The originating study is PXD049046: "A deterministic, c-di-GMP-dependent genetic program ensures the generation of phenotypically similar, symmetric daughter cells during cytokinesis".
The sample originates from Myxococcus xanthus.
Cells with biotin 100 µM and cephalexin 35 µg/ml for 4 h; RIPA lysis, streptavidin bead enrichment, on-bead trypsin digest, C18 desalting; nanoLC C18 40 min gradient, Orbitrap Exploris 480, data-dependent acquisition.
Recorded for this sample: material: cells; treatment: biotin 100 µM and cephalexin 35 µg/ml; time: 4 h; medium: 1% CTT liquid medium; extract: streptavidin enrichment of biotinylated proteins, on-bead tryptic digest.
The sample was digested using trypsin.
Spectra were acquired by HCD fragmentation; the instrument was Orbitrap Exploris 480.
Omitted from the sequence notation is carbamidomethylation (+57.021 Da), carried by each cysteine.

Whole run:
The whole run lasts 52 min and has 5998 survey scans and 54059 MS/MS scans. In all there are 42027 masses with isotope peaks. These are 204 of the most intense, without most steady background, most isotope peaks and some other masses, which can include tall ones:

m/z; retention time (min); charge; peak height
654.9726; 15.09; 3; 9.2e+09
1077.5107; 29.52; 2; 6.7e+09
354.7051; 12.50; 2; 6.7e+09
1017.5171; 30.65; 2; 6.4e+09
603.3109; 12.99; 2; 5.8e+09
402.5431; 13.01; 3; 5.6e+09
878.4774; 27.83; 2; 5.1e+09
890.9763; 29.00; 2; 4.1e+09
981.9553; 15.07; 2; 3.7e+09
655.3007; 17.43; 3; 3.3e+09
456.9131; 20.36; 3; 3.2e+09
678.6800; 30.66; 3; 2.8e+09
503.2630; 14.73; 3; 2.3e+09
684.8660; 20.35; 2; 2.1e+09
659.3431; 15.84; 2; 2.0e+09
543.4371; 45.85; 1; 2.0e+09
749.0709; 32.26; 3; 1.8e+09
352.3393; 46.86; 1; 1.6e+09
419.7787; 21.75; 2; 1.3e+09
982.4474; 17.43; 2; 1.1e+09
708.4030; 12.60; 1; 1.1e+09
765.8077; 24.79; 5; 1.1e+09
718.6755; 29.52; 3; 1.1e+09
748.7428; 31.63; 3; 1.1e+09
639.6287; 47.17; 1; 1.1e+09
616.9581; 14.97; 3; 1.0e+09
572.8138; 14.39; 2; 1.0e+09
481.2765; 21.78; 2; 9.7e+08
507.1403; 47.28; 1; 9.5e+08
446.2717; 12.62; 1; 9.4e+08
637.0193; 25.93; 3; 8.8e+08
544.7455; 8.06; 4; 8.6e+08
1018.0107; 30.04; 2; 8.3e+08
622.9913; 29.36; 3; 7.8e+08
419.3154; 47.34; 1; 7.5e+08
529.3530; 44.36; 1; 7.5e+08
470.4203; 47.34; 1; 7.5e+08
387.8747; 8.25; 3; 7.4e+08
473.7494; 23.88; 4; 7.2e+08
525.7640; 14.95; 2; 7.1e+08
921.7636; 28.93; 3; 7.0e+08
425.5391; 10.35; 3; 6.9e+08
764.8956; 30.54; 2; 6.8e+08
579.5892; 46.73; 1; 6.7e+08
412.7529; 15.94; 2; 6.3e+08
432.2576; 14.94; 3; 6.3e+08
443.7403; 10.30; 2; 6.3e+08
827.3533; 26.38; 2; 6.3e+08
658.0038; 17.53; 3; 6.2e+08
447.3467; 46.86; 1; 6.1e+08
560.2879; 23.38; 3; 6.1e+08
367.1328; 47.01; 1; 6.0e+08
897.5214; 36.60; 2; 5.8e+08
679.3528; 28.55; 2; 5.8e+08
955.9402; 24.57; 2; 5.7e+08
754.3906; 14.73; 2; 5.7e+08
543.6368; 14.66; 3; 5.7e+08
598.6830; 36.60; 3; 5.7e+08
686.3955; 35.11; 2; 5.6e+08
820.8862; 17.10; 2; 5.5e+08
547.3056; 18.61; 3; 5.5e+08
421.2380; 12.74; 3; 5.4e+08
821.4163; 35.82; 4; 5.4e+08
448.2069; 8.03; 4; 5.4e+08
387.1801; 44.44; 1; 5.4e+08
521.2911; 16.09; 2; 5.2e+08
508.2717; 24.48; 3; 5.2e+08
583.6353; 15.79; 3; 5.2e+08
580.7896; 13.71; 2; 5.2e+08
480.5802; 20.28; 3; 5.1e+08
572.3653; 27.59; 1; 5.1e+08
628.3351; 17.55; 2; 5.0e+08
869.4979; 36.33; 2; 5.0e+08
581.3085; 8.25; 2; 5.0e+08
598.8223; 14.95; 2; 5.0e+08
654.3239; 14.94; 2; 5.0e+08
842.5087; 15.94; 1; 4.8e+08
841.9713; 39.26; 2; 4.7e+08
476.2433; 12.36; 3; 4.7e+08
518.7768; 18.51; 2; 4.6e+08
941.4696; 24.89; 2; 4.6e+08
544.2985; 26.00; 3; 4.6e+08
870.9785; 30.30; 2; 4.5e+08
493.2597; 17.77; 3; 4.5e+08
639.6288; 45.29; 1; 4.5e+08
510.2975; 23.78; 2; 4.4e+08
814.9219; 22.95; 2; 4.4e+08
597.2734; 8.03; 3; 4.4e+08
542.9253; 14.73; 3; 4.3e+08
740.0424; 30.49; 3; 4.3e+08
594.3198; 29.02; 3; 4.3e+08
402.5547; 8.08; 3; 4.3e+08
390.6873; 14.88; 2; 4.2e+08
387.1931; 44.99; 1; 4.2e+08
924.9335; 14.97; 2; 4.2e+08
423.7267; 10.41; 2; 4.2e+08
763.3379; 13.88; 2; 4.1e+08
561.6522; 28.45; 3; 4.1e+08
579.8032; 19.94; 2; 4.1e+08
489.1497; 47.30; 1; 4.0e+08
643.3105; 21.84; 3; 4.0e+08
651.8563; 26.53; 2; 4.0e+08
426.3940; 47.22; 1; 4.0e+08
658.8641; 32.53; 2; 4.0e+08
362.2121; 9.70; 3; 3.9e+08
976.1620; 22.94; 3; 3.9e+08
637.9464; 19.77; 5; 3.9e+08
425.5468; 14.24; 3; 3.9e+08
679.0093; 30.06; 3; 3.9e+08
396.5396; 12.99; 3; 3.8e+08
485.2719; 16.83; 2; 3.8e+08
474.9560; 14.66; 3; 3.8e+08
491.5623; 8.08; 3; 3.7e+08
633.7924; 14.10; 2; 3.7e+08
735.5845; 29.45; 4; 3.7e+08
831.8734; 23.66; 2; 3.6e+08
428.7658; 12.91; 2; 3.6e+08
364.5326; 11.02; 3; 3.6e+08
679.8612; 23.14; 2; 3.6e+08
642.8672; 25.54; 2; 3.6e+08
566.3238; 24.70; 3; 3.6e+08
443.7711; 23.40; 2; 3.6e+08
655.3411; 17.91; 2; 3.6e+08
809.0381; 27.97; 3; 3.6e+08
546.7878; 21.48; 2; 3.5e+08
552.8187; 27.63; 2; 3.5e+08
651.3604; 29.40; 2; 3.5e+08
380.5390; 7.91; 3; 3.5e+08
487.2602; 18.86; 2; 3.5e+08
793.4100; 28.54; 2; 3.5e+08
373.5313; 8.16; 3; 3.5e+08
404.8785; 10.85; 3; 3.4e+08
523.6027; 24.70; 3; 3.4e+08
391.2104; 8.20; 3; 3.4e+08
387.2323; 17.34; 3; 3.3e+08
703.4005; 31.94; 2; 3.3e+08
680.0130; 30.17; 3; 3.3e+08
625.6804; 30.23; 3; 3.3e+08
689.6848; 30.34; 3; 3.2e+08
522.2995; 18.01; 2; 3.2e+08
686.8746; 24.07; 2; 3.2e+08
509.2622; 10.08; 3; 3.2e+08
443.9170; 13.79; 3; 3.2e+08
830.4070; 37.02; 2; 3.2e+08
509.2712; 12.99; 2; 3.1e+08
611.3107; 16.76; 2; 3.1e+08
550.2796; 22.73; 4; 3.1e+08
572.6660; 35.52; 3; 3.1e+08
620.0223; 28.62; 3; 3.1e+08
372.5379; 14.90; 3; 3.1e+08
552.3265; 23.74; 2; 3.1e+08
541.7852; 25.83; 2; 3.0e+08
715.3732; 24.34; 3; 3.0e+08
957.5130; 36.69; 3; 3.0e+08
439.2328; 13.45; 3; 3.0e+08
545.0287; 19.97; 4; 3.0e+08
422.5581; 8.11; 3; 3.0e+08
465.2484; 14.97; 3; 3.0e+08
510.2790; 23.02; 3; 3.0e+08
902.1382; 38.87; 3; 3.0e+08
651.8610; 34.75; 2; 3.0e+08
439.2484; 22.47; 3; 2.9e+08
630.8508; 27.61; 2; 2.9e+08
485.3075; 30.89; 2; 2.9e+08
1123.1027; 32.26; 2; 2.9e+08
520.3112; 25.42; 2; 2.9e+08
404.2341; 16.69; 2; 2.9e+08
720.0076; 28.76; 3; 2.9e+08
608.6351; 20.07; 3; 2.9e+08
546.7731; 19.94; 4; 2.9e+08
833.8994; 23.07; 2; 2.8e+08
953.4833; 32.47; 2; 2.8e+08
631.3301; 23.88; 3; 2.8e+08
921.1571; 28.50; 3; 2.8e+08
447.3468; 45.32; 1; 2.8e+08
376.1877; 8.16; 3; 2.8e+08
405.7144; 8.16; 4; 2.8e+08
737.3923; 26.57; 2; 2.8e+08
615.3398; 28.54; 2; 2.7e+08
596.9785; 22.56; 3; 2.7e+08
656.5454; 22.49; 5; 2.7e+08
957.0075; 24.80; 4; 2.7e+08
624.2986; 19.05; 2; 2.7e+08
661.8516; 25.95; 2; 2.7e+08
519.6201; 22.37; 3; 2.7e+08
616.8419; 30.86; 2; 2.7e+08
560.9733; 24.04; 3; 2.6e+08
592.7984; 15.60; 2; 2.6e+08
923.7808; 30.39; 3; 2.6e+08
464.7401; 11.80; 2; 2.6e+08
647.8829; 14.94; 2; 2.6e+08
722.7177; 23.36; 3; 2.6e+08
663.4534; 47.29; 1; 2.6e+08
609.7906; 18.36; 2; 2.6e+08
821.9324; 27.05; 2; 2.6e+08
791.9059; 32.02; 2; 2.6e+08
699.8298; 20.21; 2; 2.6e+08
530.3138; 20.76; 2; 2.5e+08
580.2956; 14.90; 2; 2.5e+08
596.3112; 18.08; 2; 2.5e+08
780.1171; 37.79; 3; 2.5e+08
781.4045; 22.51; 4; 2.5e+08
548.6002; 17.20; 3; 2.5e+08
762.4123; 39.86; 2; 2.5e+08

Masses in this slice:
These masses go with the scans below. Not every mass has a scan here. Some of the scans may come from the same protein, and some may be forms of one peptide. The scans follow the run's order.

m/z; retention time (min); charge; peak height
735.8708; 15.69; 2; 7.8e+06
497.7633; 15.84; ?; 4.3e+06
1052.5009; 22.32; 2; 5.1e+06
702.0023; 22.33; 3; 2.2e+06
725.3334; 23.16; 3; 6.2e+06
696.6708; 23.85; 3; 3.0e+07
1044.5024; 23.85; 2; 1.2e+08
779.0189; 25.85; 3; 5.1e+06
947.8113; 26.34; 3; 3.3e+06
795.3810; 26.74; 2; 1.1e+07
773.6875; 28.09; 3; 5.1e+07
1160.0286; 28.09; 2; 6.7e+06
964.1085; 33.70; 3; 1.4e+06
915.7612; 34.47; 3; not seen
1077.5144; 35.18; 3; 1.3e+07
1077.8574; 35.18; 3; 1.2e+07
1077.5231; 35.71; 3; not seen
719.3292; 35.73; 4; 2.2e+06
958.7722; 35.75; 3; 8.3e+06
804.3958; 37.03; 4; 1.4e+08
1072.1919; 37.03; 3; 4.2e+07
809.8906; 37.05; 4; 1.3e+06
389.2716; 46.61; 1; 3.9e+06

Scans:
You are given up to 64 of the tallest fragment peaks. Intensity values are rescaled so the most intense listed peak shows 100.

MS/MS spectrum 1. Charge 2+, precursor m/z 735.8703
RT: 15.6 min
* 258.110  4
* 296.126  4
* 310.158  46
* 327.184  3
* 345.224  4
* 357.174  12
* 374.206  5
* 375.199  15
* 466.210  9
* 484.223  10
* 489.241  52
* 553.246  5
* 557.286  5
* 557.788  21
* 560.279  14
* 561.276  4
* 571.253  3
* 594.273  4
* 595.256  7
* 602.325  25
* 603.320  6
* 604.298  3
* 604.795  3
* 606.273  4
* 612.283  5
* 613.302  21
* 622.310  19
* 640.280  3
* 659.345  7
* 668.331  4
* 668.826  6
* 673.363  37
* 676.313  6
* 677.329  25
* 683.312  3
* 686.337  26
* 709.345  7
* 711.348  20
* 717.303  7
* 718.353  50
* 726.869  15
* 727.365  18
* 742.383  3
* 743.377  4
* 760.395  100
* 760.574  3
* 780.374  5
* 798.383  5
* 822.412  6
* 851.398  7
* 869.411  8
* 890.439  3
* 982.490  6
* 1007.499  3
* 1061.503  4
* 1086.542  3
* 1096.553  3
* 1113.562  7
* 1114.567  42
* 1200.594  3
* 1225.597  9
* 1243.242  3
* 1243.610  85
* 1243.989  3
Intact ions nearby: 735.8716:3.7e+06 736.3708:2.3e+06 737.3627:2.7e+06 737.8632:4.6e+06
First choice: VQEK(bio)SAINEAR (0.90)
Explained peaks: 258.110 = int. QE, 357.174 = b_3, 375.199 = y_3, 466.210 = int. EK(bio)-18, 484.223 = int. EK(bio), 489.241 = y_4, 553.246 = int. EK(bio)S-18, 557.788 = y_8(2+), 571.253 = int. EK(bio)S, 594.273 = int. QEK(bio)-18, 602.325 = y_5, 604.298 = b_9-18(2+), 604.795 = b_9-18(2+) M+1, 612.283 = int. QEK(bio), 613.302 = b_9(2+), 622.310 = y_9(2+), 673.363 = y_6, 677.329 = y_10-18(2+), 686.337 = y_10(2+), 711.348 = b_4, 726.869 = prec-18(2+), 727.365 = prec-17(2+), 742.383 = y_7-18, 743.377 = y_7-17, 760.395 = y_7, 780.374 = b_5-18, 798.383 = b_5, 869.411 = b_6, 1096.553 = b_8, 1114.567 = y_8, 1225.597 = b_9, 1243.610 = y_9

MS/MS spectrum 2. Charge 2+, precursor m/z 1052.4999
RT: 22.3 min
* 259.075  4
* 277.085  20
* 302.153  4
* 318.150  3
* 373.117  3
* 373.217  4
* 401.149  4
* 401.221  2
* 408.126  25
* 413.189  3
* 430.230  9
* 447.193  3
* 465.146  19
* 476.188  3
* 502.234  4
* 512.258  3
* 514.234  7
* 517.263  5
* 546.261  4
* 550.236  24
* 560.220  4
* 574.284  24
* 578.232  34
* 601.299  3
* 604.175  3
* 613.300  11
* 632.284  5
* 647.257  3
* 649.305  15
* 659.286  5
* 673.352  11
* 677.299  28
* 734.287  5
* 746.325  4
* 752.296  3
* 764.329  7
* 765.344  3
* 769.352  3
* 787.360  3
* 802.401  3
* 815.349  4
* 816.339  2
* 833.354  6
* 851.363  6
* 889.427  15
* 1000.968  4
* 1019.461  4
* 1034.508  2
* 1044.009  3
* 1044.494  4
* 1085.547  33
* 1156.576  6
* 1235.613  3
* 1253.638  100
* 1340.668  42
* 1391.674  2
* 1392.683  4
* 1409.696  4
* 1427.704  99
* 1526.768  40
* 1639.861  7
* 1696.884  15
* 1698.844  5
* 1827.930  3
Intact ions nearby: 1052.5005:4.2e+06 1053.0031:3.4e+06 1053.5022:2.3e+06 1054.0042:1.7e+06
First choice: M(ox)EMGLVSSPAPVSEVGSGPEK (0.99)
Explained peaks: 259.075 = b_2-18, 277.085 = b_2, 302.153 = int. MGL, 401.149 = b_4-64, 401.221 = int. MGLV, 408.126 = b_3, 430.230 = y_4, 465.146 = b_4, 514.234 = b_5-64, 517.263 = y_5, 550.236 = a_5, 560.220 = b_5-18, 574.284 = y_6, 578.232 = b_5, 613.300 = b_6-64, 649.305 = a_6, 659.286 = b_6-18, 673.352 = y_7, 677.299 = b_6, 746.325 = b_7-18, 764.329 = b_7, 787.360 = b_8-64, 802.401 = y_8, 833.354 = b_8-18, 851.363 = b_8, 889.427 = y_9, 1019.461 = b_10, 1085.547 = y_11, 1156.576 = y_12, 1253.638 = y_13, 1340.668 = y_14, 1409.696 = y_15-18, 1427.704 = y_15, 1526.768 = y_16, 1639.861 = y_17, 1696.884 = y_18, 1827.930 = y_19

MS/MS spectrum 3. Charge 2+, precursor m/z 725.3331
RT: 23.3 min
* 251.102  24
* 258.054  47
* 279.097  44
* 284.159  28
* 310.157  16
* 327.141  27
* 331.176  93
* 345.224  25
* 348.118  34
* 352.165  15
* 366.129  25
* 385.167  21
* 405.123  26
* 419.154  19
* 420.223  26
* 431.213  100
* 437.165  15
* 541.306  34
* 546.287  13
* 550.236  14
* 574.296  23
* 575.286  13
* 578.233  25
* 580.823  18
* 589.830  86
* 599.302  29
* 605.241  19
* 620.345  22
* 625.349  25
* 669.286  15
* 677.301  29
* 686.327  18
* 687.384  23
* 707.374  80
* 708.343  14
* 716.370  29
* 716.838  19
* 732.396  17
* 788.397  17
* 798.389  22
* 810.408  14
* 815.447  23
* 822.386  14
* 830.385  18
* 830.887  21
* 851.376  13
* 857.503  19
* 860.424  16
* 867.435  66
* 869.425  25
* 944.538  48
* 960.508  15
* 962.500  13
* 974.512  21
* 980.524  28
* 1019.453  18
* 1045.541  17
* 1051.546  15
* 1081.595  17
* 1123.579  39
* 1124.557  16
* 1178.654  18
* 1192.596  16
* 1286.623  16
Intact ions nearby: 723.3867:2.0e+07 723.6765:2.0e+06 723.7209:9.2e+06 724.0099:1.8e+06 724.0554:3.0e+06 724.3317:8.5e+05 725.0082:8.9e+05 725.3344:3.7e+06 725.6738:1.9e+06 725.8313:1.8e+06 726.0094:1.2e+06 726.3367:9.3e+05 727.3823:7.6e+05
Relative to scan 2, the neutral mass is about 654.33 Da lighter. The peaks in common include that scan's b_5, b_6 and b_10. Shifted by that mass: scan 2's y_11 to 431.213 (y_4 here), y_13 to 599.302 (y_6 here), y_14 to 686.327 (y_7 here).
First choice: MEM(ox)GLVSSPAPVSE (0.60) or M(ox)EMGLVSSPAPVSE (0.15) or another sequence or form (0.25)
Explained peaks, assuming the first: 431.213 = y_4, 550.236 = a_5, 578.233 = b_5, 599.302 = y_6, 677.301 = b_6, 686.327 = y_7, 1019.453 = b_10

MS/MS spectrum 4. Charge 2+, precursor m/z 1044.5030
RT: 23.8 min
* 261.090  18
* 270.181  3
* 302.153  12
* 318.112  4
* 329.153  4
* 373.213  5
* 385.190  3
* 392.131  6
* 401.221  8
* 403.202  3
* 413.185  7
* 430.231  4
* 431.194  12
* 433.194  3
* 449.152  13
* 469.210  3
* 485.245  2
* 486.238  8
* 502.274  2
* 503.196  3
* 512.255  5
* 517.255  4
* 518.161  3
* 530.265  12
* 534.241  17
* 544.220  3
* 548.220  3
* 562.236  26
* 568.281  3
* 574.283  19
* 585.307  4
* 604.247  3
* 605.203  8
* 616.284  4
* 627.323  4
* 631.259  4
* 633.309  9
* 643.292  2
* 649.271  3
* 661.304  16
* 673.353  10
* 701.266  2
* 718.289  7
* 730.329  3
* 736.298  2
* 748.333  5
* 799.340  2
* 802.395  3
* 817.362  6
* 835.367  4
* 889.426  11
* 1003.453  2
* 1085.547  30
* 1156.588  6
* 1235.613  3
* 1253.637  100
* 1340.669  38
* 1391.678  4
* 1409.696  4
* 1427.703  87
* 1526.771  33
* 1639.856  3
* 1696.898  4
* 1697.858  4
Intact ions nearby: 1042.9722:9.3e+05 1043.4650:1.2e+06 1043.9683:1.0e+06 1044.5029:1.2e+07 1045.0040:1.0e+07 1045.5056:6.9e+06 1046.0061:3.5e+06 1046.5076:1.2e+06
Relative to scan 2, this peptide measures about 15.99 Da lighter. Recurring here: that scan's y_9, y_11, y_12, y_13, y_14, y_15, y_16 and y_17. Moved by the same mass: scan 2's b_2 to 261.090, b_3 to 392.131, b_4 to 449.152, b_5 to 562.236, b_6 to 661.304.
First choice: MEMGLVSSPAPVSEVGSGPEK (0.99)
Explained peaks: 261.090 = b_2, 270.181 = int. GLV, 302.153 = int. MGL, 318.112 = int. EMG, 392.131 = b_3, 401.221 = int. MGLV, 430.231 = y_4, 431.194 = int. EMGL, 449.152 = b_4, 486.238 = y_10-17(2+), 534.241 = a_5, 544.220 = b_5-18, 562.236 = b_5, 574.283 = y_6, 627.323 = y_13(2+), 633.309 = a_6, 643.292 = b_6-18, 661.304 = b_6, 673.353 = y_7, 730.329 = b_7-18, 748.333 = b_7, 802.395 = y_8, 817.362 = b_8-18, 835.367 = b_8, 889.426 = y_9, 1003.453 = b_10, 1085.547 = y_11, 1156.588 = y_12, 1253.637 = y_13, 1340.669 = y_14, 1409.696 = y_15-18, 1427.703 = y_15, 1526.771 = y_16, 1639.856 = y_17

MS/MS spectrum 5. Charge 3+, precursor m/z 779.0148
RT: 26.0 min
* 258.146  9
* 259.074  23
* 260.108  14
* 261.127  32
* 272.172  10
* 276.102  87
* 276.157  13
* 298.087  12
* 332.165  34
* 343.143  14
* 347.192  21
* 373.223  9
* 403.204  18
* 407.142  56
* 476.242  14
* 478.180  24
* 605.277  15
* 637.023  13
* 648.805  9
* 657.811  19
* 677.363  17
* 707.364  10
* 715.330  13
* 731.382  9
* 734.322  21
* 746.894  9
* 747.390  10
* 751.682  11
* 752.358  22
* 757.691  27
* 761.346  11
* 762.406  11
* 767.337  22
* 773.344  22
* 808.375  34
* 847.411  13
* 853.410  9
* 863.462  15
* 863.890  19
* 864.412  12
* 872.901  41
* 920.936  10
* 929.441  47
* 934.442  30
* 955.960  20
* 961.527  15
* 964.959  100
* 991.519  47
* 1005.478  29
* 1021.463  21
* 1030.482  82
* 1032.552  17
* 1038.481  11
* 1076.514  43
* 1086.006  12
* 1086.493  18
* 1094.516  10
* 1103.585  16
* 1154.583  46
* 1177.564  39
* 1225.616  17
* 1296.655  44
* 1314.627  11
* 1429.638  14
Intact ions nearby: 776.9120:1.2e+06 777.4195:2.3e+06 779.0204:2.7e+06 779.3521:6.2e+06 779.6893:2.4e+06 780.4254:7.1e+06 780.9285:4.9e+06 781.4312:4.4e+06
First choice: M(ox)QMALESVDHTAASIEEEAEK (0.90)
Explained peaks: 258.146 = y_2-18, 259.074 = b_2-17, 260.108 = int. QM, 276.102 = b_2, 276.157 = y_2, 343.143 = b_3-64, 347.192 = y_3, 407.142 = b_3, 476.242 = y_4, 478.180 = b_4, 605.277 = y_5, 648.805 = y_12-18(2+), 657.811 = y_12(2+), 715.330 = y_13(2+), 734.322 = y_6, 757.691 = prec-64(3+), 773.344 = prec-17(3+), 808.375 = y_15(2+), 847.411 = y_7, 863.890 = y_16-18(2+), 872.901 = y_16(2+), 920.936 = y_17-17(2+), 929.441 = y_17(2+), 934.442 = y_8, 955.960 = y_18-18(2+), 964.959 = y_18(2+), 1005.478 = y_9, 1021.463 = b_19-18(2+), 1030.482 = y_19(2+), 1076.514 = y_10, 1086.006 = y_20-17(2+), 1094.516 = y_20(2+), 1177.564 = y_11, 1314.627 = y_12, 1429.638 = y_13

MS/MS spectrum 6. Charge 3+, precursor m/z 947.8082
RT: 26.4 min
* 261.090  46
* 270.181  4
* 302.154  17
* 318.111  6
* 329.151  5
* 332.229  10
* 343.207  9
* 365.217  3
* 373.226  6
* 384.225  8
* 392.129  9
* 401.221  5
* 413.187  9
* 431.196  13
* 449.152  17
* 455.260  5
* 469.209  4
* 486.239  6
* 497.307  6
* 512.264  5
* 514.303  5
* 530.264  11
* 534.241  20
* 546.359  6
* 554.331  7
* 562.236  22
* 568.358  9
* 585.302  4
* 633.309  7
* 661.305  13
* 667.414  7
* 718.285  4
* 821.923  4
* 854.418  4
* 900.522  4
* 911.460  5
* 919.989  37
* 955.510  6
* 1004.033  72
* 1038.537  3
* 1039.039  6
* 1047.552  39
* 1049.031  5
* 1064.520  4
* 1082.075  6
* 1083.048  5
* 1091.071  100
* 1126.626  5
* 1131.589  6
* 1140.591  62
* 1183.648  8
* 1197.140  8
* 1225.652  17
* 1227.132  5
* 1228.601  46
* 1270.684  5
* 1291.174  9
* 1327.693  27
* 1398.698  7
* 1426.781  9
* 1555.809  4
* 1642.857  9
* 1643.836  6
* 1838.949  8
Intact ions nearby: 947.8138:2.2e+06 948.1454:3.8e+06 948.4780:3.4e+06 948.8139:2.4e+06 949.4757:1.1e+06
Relative to scan 4, the neutral mass is about 753.41 Da heavier. Recurring here: that scan's b_2, b_3, b_4, b_5 and b_6. Shifted by that mass: scan 4's y_4 to 1183.648 (y_9 here), y_6 to 1327.693 (y_11 here), y_7 to 1426.781 (y_12 here), y_8 to 1555.809 (y_13 here), y_9 to 1642.857 (y_14 here).
First choice: MEMGLVSSPAPVSEVGSGPEK(bio)TIGKK (0.90)
Explained peaks: 261.090 = b_2, 270.181 = int. GLV, 302.154 = int. MGL, 318.111 = int. EMG, 332.229 = y_3, 365.217 = int. PAPV, 392.129 = b_3, 401.221 = int. MGLV, 431.196 = int. EMGL, 449.152 = b_4, 534.241 = a_5, 546.359 = y_5, 562.236 = b_5, 633.309 = a_6, 661.305 = b_6, 821.923 = y_14(2+), 900.522 = y_6, 911.460 = y_16-17(2+), 919.989 = y_16(2+), 955.510 = y_17(2+), 1004.033 = y_18(2+), 1038.537 = y_19-18(2+), 1039.039 = y_19-17(2+), 1047.552 = y_19(2+), 1082.075 = y_20-18(2+), 1091.071 = y_20(2+), 1126.626 = y_8, 1131.589 = y_21-18(2+), 1140.591 = y_21(2+), 1183.648 = y_9, 1197.140 = y_22(2+), 1225.652 = y_23(2+), 1270.684 = y_10, 1291.174 = y_24(2+), 1327.693 = y_11, 1426.781 = y_12, 1555.809 = y_13, 1642.857 = y_14, 1838.949 = y_16

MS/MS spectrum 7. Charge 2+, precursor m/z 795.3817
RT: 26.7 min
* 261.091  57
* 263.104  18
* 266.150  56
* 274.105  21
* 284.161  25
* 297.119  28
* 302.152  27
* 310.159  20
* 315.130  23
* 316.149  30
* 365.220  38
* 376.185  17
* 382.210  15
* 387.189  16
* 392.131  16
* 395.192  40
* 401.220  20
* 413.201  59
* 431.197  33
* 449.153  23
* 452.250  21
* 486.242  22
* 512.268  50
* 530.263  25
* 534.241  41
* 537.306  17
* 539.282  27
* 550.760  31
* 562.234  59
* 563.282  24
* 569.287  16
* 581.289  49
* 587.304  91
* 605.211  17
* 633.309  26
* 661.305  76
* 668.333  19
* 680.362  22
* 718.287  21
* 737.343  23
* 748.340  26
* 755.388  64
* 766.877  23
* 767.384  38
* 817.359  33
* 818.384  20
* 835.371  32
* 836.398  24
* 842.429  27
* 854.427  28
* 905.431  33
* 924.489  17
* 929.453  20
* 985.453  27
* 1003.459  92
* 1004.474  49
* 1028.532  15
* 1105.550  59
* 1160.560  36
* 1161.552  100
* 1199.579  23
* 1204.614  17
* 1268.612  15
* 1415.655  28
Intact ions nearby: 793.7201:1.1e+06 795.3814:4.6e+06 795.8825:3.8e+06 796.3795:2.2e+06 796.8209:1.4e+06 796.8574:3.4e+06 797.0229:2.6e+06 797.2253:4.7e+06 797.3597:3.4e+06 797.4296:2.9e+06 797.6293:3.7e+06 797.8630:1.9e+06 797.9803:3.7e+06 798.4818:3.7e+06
Relative to scan 4, this peptide measures about 498.24 Da lighter. Shared peaks include scan 4's b_2, b_3, b_4, b_5, b_6, b_7, b_8 and b_10. Moved by the same mass: that scan's y_11 to 587.304 (y_6 here), y_13 to 755.388 (y_8 here), y_14 to 842.429 (y_9 here), y_15 to 929.453 (y_10 here), y_16 to 1028.532 (y_11 here).
First choice: MEMGLVSSPAPVSEVG (0.99)
Explained peaks: 261.091 = b_2, 266.150 = int. PAP, 284.161 = int. PVS, 302.152 = int. MGL, 316.149 = int. VSE, 365.220 = int. PAPV, 392.131 = b_3, 401.220 = int. MGLV, 413.201 = int. PVSE, 431.197 = int. EMGL, 449.153 = b_4, 452.250 = int. PAPVS, 512.268 = int. PVSEV, 534.241 = a_5, 562.234 = b_5, 569.287 = y_6-18, 581.289 = int. PAPVSE, 587.304 = y_6, 633.309 = a_6, 661.305 = b_6, 748.340 = b_7, 755.388 = y_8, 817.359 = b_8-18, 835.371 = b_8, 842.429 = y_9, 929.453 = y_10, 985.453 = b_10-18, 1003.459 = b_10, 1028.532 = y_11, 1199.579 = b_12, 1268.612 = b_13-18, 1415.655 = b_14

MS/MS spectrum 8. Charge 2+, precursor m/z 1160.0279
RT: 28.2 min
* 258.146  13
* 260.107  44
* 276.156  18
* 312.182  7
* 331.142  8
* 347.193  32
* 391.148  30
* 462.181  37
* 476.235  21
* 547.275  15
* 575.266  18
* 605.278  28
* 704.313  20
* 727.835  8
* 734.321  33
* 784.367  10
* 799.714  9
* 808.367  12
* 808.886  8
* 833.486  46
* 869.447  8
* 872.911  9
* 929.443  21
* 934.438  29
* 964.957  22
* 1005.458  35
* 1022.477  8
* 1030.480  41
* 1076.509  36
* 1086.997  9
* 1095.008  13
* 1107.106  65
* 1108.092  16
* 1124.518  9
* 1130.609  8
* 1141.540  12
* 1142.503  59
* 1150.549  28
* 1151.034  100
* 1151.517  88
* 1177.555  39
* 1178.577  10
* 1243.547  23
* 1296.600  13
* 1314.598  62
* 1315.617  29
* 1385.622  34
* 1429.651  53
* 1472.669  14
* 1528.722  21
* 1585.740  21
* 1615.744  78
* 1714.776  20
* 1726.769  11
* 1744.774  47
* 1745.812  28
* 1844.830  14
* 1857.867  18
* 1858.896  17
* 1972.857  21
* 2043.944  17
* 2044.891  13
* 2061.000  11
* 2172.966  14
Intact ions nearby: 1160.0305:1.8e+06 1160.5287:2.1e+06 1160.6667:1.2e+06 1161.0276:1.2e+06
Against scan 5, this peptide measures about 15.98 Da lighter. Shared peaks include that scan's y_10, y_11, y_13, y_15(2+), y_16(2+), y_17(2+), y_18(2+) and y_19(2+).
First choice: MQMALESVDHTAASIEEEAEK (0.99)
Explained peaks: 258.146 = y_2-18, 260.107 = b_2, 276.156 = y_2, 331.142 = int. QMA, 347.193 = y_3, 391.148 = b_3, 462.181 = b_4, 476.235 = y_4, 547.275 = a_5, 575.266 = b_5, 605.278 = y_5, 704.313 = b_6, 727.835 = b_14-18(2+), 734.321 = y_6, 784.367 = b_15-18(2+), 808.367 = y_15(2+), 872.911 = y_16(2+), 929.443 = y_17(2+), 934.438 = y_8, 964.957 = y_18(2+), 1005.458 = y_9, 1030.480 = y_19(2+), 1076.509 = y_10, 1142.503 = b_10, 1151.034 = prec-18(2+), 1151.517 = prec-17(2+), 1177.555 = y_11, 1243.547 = b_11, 1296.600 = y_12-18, 1314.598 = b_12, 1385.622 = b_13, 1429.651 = y_13, 1472.669 = b_14, 1528.722 = y_14, 1585.740 = b_15, 1615.744 = y_15, 1714.776 = b_16, 1726.769 = y_16-18, 1744.774 = y_16, 1857.867 = y_17, 1972.857 = b_18, 2172.966 = b_20

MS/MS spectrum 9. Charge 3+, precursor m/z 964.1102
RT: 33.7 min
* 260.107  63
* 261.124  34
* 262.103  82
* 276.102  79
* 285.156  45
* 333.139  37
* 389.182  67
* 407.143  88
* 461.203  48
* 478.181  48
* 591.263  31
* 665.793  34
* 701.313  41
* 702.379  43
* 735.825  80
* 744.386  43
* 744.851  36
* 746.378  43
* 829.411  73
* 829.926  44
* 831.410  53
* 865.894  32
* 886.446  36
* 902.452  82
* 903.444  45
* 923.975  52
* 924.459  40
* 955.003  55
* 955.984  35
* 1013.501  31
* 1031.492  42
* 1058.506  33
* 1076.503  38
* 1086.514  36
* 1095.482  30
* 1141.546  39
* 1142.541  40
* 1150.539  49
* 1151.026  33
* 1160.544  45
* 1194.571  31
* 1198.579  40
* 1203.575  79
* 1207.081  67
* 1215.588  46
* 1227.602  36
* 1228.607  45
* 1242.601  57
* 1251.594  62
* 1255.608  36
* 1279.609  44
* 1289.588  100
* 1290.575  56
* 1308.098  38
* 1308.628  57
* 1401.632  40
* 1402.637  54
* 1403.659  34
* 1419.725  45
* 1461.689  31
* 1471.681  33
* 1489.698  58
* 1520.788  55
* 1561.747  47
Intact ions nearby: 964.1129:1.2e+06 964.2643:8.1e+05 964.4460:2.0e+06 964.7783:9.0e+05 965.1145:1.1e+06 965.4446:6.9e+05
Relative to scan 5, this peptide measures about 555.29 Da heavier. Recurring here: that scan's b_2, b_3 and b_4. Moved by the same mass, divided by the ion's charge: that scan's y_5 to 1160.544 (y_10 here), y_6 to 1289.588 (y_11 here), y_8 to 1489.698 (y_13 here), y_16(2+) to 1150.539 (y_21(2+) here), y_17(2+) to 1207.081 (y_22(2+) here).
First choice: M(ox)QMALESVDHTAASIEEEAEKIQANE (0.90) or MQM(ox)ALESVDHTAASIEEEAEKIQANE (0.10)
Explained peaks, assuming the first: 260.107 = int. QM, 262.103 = y_2, 276.102 = b_2, 333.139 = y_3, 407.143 = b_3, 461.203 = y_4, 478.181 = b_4, 591.263 = b_5, 665.793 = b_12(2+), 701.313 = b_13(2+), 702.379 = y_6, 735.825 = b_14-18(2+), 831.410 = y_7, 865.894 = b_16(2+), 902.452 = y_8, 1013.501 = y_9-18, 1031.492 = y_9, 1141.546 = y_21-18(2+), 1142.541 = y_10-18, 1150.539 = y_21(2+), 1160.544 = y_10, 1198.579 = y_22-17(2+), 1207.081 = y_22(2+), 1242.601 = y_23(2+), 1279.609 = b_23(2+), 1289.588 = y_11, 1308.098 = y_24(2+), 1401.632 = b_13, 1402.637 = b_13 M+1, 1471.681 = y_13-18, 1489.698 = y_13

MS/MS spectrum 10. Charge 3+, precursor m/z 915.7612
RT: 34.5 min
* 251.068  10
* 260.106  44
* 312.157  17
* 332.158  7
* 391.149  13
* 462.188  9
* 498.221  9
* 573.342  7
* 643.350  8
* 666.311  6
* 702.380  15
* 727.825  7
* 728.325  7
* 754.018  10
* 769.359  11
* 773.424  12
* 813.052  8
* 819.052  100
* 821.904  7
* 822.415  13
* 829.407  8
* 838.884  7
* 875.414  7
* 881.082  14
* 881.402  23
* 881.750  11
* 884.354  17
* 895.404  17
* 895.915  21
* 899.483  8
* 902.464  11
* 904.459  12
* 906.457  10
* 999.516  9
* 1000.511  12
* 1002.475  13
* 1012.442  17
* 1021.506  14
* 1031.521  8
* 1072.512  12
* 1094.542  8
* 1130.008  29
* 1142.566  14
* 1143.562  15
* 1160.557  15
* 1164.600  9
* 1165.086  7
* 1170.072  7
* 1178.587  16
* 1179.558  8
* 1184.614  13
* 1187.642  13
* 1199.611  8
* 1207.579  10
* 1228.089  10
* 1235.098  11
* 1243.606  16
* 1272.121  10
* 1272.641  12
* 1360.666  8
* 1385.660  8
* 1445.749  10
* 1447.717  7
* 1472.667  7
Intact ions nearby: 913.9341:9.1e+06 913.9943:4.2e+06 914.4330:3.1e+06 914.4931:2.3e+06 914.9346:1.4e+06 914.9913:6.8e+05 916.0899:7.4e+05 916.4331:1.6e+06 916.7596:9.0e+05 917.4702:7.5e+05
Against scan 8, this peptide measures about 426.22 Da heavier. Shared peaks include that scan's b_2, b_3, b_4 and b_14. Moved by the same mass: that scan's y_2 to 702.380 (y_6 here), y_3 to 773.424 (y_7 here), y_4 to 902.464 (y_8 here), y_5 to 1031.521 (y_9 here), y_6 to 1160.557 (y_10 here).
First choice: MQMALESVDHTAASIEEEAEKIQAN (0.99)
Explained peaks: 260.106 = b_2, 332.158 = y_3, 391.149 = b_3, 462.188 = b_4, 573.342 = y_5, 702.380 = y_6, 727.825 = b_14-18(2+), 728.325 = b_14-17(2+), 773.424 = y_7, 829.407 = y_23(3+), 902.464 = y_8, 1021.506 = y_19(2+), 1031.521 = y_9, 1142.566 = y_21(2+), 1160.557 = y_10, 1207.579 = b_22(2+), 1235.098 = y_23-17(2+), 1243.606 = y_23(2+), 1360.666 = y_12, 1385.660 = b_13, 1472.667 = b_14

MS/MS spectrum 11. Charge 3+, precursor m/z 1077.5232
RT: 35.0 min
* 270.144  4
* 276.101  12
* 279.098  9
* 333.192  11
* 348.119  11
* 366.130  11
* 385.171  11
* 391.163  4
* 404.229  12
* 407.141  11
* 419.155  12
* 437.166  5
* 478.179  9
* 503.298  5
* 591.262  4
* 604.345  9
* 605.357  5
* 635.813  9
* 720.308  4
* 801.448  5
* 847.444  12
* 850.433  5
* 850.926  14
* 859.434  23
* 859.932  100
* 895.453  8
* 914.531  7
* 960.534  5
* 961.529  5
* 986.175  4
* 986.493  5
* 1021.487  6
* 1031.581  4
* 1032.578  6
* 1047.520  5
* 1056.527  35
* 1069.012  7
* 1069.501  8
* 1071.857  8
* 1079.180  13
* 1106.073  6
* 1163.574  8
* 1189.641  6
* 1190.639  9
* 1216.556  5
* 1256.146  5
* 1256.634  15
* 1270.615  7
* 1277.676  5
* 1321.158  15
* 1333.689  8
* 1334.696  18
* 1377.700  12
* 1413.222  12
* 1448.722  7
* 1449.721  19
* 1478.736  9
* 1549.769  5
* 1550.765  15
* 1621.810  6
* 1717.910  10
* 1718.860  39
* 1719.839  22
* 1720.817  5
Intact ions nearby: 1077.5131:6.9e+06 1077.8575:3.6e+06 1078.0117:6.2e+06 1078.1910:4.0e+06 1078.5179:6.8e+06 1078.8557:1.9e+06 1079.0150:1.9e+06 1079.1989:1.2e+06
Compared with scan 9, this peptide measures about 340.24 Da heavier. Recurring here: that scan's b_2, b_3, b_4 and b_5. Shifted by that mass: that scan's y_4 to 801.448 (y_7 here).
First choice: M(ox)QMALESVDHTAASIEEEAEKIQANELVK (0.75) or MQM(ox)ALESVDHTAASIEEEAEKIQANELVK (0.15)
Explained peaks, assuming the first: 276.101 = b_2, 407.141 = b_3, 478.179 = b_4, 591.262 = b_5, 720.308 = b_6, 801.448 = y_7, 914.531 = y_8, 1071.857 = prec-17(3+)
Probably co-isolated: YDSAPATDGSGTALGWTVAWK [z=2] - 279.098 = b_2, 333.192 = y_2, 366.130 = b_3, 404.229 = y_3, 437.166 = b_4, 503.298 = y_4, 604.345 = y_5, 847.444 = y_7, 960.534 = y_8, 1189.641 = y_11, 1333.689 = y_13, 1448.722 = y_14, 1549.769 = y_15

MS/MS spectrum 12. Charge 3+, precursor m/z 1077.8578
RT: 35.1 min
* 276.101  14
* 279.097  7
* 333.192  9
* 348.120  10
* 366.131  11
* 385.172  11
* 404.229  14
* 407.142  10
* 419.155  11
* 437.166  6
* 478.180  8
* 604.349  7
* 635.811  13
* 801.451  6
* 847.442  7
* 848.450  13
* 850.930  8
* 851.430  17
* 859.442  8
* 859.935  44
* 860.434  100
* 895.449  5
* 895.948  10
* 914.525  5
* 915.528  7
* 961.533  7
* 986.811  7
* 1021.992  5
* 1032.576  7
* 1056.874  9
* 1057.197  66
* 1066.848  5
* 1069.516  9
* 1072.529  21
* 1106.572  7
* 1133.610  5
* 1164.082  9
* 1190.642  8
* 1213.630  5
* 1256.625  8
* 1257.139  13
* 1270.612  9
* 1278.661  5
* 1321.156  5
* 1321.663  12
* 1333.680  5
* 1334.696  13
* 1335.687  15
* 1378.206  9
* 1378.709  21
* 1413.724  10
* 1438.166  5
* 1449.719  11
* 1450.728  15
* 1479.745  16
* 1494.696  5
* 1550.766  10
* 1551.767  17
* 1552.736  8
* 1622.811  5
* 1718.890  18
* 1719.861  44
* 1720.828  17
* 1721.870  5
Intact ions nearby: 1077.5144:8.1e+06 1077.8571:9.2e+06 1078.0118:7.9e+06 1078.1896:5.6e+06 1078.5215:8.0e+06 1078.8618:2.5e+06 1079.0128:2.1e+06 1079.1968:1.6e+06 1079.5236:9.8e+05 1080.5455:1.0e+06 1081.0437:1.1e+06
First choice: M(ox)QMALESVDHTAASIEEEAEKIQANELVK via the M+1 peak (0.55) or another sequence or form (0.45)
Explained peaks: 276.101 = b_2, 407.142 = b_3, 478.180 = b_4, 801.451 = y_7, 914.525 = y_8, 915.528 = y_8 M+1

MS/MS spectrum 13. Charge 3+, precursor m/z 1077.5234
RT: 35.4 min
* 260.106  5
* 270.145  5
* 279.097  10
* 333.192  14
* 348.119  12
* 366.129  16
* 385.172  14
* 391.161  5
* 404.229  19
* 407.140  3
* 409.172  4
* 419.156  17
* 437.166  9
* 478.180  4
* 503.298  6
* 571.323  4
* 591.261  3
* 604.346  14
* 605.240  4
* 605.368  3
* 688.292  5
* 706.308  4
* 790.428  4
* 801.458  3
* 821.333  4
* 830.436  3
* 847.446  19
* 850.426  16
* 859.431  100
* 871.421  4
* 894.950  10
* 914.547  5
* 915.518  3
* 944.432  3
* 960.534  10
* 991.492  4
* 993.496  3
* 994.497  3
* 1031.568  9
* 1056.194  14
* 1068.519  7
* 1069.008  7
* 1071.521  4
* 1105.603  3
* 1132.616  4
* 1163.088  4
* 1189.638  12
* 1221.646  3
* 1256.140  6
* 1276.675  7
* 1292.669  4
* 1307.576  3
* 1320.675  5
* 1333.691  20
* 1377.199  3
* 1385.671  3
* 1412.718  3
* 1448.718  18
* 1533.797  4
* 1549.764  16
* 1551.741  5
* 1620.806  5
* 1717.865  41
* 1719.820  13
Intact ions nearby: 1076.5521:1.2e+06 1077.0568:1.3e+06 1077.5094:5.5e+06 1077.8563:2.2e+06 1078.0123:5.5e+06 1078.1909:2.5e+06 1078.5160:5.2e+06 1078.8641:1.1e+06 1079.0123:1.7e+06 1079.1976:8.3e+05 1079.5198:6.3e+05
Against scan 9, the neutral mass is about 340.24 Da heavier. Shared peaks include scan 9's b_3, b_4 and b_5. Moved by the same mass, divided by the ion's charge: scan 9's y_4 to 801.458 (y_7 here), y_21(2+) to 1320.675 (y_24(2+) here), y_22(2+) to 1377.199 (y_25(2+) here), y_23(2+) to 1412.718 (y_26(2+) here).
First choice: MQM(ox)ALESVDHTAASIEEEAEKIQANELVK (0.85) or another sequence or form (0.15)
Explained peaks: 260.106 = b_2, 407.140 = b_3, 478.180 = b_4, 591.261 = b_5, 801.458 = y_7, 914.547 = y_8, 1056.194 = prec-64(3+), 1071.521 = prec-18(3+), 1163.088 = y_21(2+), 1256.140 = y_23(2+), 1320.675 = y_24(2+), 1377.199 = y_25(2+), 1412.718 = y_26(2+)
Probably co-isolated: YDSAPATDGSGTALGWTVAWK [z=2] - 279.097 = b_2, 333.192 = y_2, 366.129 = b_3, 404.229 = y_3, 437.166 = b_4, 503.298 = y_4, 604.346 = y_5, 706.308 = b_7, 790.428 = y_6, 821.333 = b_8, 847.446 = y_7, 960.534 = y_8, 1031.568 = y_9, 1132.616 = y_10, 1189.638 = y_11, 1276.675 = y_12, 1307.576 = b_14, 1333.691 = y_13, 1448.718 = y_14, 1549.764 = y_15, 1620.806 = y_16, 1717.865 = y_17

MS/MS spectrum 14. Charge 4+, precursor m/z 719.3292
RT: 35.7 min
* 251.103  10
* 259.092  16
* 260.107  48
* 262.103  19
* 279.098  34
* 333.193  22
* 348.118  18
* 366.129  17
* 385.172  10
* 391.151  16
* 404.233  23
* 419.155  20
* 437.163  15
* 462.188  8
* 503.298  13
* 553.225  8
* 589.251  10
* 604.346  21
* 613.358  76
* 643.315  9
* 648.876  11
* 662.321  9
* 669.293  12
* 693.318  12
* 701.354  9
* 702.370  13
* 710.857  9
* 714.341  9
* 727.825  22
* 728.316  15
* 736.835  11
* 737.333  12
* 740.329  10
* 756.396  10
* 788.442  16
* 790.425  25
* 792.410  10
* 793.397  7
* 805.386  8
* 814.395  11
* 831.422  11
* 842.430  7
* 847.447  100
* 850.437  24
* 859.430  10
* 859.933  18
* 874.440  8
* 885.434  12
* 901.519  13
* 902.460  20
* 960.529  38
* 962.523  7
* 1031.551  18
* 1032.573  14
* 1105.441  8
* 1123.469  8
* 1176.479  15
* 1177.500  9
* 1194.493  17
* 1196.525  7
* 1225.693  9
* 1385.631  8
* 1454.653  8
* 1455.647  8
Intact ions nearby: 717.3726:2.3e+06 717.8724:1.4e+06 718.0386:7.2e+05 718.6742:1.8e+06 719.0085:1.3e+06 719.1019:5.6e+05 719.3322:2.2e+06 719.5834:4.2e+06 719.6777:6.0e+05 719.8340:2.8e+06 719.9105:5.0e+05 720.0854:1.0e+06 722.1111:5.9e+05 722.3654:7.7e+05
Compared with scan 9, the neutral mass is about 16.02 Da lighter. Shared peaks include scan 9's y_2, y_6, y_7 and y_8. Moved by the same mass, divided by the ion's charge: that scan's b_13 to 1385.631, b_13(2+) to 693.318.
First choice: MQMALESVDHTAASIEEEAEKIQANE (0.90)
Explained peaks: 260.107 = b_2, 262.103 = y_2, 391.151 = b_3, 462.188 = b_4, 662.321 = y_18(3+), 693.318 = b_13(2+), 702.370 = y_6, 727.825 = b_14-18(2+), 728.316 = b_14-17(2+), 736.835 = b_14(2+), 737.333 = b_14(2+) M+1, 805.386 = b_22(3+), 814.395 = y_7-17, 831.422 = y_7, 885.434 = y_8-17, 902.460 = y_8, 1385.631 = b_13, 1454.653 = b_14-18, 1455.647 = b_14-17

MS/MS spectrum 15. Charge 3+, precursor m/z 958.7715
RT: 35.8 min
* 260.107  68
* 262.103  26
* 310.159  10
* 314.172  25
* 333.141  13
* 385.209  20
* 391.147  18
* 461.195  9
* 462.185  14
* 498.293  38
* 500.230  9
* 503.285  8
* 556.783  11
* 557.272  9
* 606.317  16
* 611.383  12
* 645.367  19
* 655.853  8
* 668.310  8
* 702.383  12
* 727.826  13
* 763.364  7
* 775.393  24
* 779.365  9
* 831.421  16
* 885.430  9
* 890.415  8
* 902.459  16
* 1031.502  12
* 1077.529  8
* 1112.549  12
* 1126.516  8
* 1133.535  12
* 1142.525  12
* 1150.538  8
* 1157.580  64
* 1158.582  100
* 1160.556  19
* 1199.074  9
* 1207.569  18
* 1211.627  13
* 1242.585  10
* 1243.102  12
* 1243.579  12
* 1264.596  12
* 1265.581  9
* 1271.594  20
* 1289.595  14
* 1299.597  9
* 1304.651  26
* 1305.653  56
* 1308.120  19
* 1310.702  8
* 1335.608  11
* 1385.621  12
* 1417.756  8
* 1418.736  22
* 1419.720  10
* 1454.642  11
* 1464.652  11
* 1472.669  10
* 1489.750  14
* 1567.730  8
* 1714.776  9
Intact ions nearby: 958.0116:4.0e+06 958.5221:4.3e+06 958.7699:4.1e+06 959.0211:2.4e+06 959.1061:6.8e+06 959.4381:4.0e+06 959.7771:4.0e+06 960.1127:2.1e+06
Same neutral mass as scan 14, at another charge and at about the same time. Shared peaks include that scan's b_2, b_3, b_4, b_13, y_2, y_6, y_7 and y_8.
First choice: MQMALESVDHTAASIEEEAEKIQANE (0.99)
Explained peaks: 260.107 = b_2, 262.103 = y_2, 314.172 = int. ALE, 333.141 = y_3, 391.147 = b_3, 461.195 = y_4, 462.185 = b_4, 702.383 = y_6, 727.826 = b_14-18(2+), 831.421 = y_7, 885.430 = y_8-17, 890.415 = b_8, 902.459 = y_8, 1031.502 = y_9, 1142.525 = y_10-18, 1150.538 = y_21(2+), 1160.556 = y_10, 1207.569 = b_22(2+), 1242.585 = y_23(2+), 1271.594 = b_23(2+), 1289.595 = y_11, 1299.597 = y_24-17(2+), 1308.120 = y_24(2+), 1385.621 = b_13, 1454.642 = b_14-18, 1472.669 = b_14, 1567.730 = b_15-18, 1714.776 = b_16

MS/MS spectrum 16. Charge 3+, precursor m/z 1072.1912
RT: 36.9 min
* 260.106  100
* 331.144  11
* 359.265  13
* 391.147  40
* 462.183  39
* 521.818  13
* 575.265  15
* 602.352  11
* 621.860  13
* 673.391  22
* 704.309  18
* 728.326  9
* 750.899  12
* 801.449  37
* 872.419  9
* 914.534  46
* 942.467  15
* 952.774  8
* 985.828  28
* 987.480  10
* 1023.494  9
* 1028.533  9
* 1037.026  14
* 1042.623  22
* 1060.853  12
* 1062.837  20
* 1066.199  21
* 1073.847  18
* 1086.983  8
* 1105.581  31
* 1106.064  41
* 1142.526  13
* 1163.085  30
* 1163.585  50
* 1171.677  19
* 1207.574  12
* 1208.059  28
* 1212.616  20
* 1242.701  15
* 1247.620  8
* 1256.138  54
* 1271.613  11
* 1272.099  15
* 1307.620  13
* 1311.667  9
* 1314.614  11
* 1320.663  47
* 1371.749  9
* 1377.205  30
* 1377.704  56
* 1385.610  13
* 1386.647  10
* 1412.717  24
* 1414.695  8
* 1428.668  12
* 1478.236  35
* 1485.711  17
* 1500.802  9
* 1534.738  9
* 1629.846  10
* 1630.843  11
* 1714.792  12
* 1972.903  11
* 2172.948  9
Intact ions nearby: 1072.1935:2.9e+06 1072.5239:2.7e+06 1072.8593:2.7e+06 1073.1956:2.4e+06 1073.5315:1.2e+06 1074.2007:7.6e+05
Compared with scan 13, this peptide measures about 16.00 Da lighter. Recurring here: scan 13's b_2, y_7, y_8, y_21(2+), y_23(2+), y_24(2+), y_25(2+) and y_26(2+). Moved by the same mass: scan 13's b_3 to 391.147, b_4 to 462.183, b_5 to 575.265.
First choice: MQMALESVDHTAASIEEEAEKIQANELVK (0.99)
Explained peaks: 260.106 = b_2, 331.144 = int. QMA, 359.265 = y_3, 391.147 = b_3, 462.183 = b_4, 521.818 = y_9(2+), 575.265 = b_5, 602.352 = y_5, 621.860 = y_11(2+), 673.391 = y_6, 704.309 = b_6, 728.326 = b_14-17(2+), 750.899 = y_13(2+), 801.449 = y_7, 914.534 = y_8, 942.467 = y_17-17(2+), 985.828 = y_27(3+), 1028.533 = y_19-17(2+), 1037.026 = y_19(2+), 1042.623 = y_9, 1066.199 = prec-18(3+), 1086.983 = b_20(2+), 1105.581 = y_20(2+), 1142.526 = b_21-17(2+), 1163.085 = y_21(2+), 1163.585 = y_21(2+) M+1, 1171.677 = y_10, 1207.574 = b_22(2+), 1212.616 = y_22(2+), 1242.701 = y_11, 1247.620 = y_23-17(2+), 1256.138 = y_23(2+), 1271.613 = b_23(2+), 1311.667 = y_24-18(2+), 1320.663 = y_24(2+), 1371.749 = y_12, 1377.205 = y_25(2+), 1377.704 = y_25(2+) M+1, 1385.610 = b_13, 1412.717 = y_26(2+), 1428.668 = b_26(2+), 1478.236 = y_27(2+), 1500.802 = y_13, 1534.738 = b_28(2+), 1629.846 = y_14, 1630.843 = y_14 M+1, 1714.792 = b_16, 2172.948 = b_20

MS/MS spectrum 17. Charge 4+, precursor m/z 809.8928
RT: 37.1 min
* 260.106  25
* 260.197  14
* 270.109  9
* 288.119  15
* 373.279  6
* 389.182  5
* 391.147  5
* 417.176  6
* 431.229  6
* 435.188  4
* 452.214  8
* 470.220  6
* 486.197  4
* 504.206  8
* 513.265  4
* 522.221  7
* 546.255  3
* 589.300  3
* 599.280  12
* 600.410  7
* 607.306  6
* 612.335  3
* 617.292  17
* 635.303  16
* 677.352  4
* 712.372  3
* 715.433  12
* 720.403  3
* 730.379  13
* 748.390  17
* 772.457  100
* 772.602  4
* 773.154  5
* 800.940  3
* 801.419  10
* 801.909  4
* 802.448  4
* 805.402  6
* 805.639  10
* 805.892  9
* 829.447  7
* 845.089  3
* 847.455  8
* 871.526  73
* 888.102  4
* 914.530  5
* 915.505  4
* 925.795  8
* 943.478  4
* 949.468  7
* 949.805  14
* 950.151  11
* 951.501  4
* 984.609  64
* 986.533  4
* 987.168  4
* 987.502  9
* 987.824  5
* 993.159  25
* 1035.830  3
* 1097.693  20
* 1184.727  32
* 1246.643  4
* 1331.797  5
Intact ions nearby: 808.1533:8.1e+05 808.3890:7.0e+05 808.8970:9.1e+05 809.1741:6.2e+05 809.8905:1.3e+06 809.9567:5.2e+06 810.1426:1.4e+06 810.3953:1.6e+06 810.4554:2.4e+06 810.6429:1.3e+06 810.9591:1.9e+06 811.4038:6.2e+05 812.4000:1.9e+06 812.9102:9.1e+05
First choice: MQMALESVDHTAASIEEEAEKIQANELVK with a sodium ion in place of a proton (+21.982 Da) (unlocalised) (0.40) or another sequence or form (0.60)
Explained peaks: 260.106 = b_2, 391.147 = b_3, 805.402 = prec-18(4+), 805.639 = prec-17(4+), 805.892 = prec-17(4+) M+1, 845.089 = y_23(3+), 888.102 = y_24(3+), 914.530 = y_8, 925.795 = y_25(3+), 949.468 = y_26(3+), 949.805 = y_26(3+) M+1, 986.533 = y_18(2+), 993.159 = y_27(3+), 1035.830 = y_28(3+)

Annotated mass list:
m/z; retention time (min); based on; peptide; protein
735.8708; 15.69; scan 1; VQEK(bio)SAINEAR; PspA/IM30 family protein (A0A7Y4HL97)
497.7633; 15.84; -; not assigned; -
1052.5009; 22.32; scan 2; M(ox)EMGLVSSPAPVSEVGSGPEK; PspA/IM30 family protein (A0A7Y4HL97)
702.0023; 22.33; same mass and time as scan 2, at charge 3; M(ox)EMGLVSSPAPVSEVGSGPEK; PspA/IM30 family protein (A0A7Y4HL97)
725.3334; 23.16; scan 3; MEM(ox)GLVSSPAPVSE (uncertain); PspA/IM30 family protein (A0A7Y4HL97), if the peptide is right
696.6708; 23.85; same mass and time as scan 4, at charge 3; MEMGLVSSPAPVSEVGSGPEK; PspA/IM30 family protein (A0A7Y4HL97)
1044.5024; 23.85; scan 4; MEMGLVSSPAPVSEVGSGPEK; PspA/IM30 family protein (A0A7Y4HL97)
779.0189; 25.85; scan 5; M(ox)QMALESVDHTAASIEEEAEK; PspA/IM30 family protein (A0A7Y4HL97)
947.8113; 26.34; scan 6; MEMGLVSSPAPVSEVGSGPEK(bio)TIGKK; PspA/IM30 family protein (A0A7Y4HL97)
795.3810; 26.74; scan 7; MEMGLVSSPAPVSEVG; PspA/IM30 family protein (A0A7Y4HL97)
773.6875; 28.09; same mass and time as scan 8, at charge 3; MQMALESVDHTAASIEEEAEK; PspA/IM30 family protein (A0A7Y4HL97)
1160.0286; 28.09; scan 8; MQMALESVDHTAASIEEEAEK; PspA/IM30 family protein (A0A7Y4HL97)
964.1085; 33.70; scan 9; M(ox)QMALESVDHTAASIEEEAEKIQANE (site uncertain); PspA/IM30 family protein (A0A7Y4HL97)
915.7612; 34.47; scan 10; MQMALESVDHTAASIEEEAEKIQAN; PspA/IM30 family protein (A0A7Y4HL97)
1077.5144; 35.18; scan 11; M(ox)QMALESVDHTAASIEEEAEKIQANELVK (site uncertain); PspA/IM30 family protein (A0A7Y4HL97)
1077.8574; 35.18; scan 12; M(ox)QMALESVDHTAASIEEEAEKIQANELVK via the M+1 peak (uncertain); PspA/IM30 family protein (A0A7Y4HL97), if the peptide is right
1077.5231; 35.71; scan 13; MQM(ox)ALESVDHTAASIEEEAEKIQANELVK; PspA/IM30 family protein (A0A7Y4HL97)
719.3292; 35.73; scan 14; MQMALESVDHTAASIEEEAEKIQANE; PspA/IM30 family protein (A0A7Y4HL97)
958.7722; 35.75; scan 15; MQMALESVDHTAASIEEEAEKIQANE; PspA/IM30 family protein (A0A7Y4HL97)
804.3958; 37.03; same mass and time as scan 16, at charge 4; MQMALESVDHTAASIEEEAEKIQANELVK; PspA/IM30 family protein (A0A7Y4HL97)
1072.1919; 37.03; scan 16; MQMALESVDHTAASIEEEAEKIQANELVK; PspA/IM30 family protein (A0A7Y4HL97)
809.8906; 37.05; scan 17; MQMALESVDHTAASIEEEAEKIQANELVK with a sodium ion in place of a proton (+21.982 Da); the site is not settled (only a guess); PspA/IM30 family protein (A0A7Y4HL97), if the peptide is right
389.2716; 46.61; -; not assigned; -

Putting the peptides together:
- Scans 1, 2, 4, 5, 6, 7, 8, 9, 10, 11, 13, 14, 15 and 16: 8 peptides of PspA/IM30 family protein (HNV28_16250, A0A7Y4HL97). These scans cover residues 173-212 and 216-241 of its 245 residues. Scans 3, 12 and 17 may belong here too.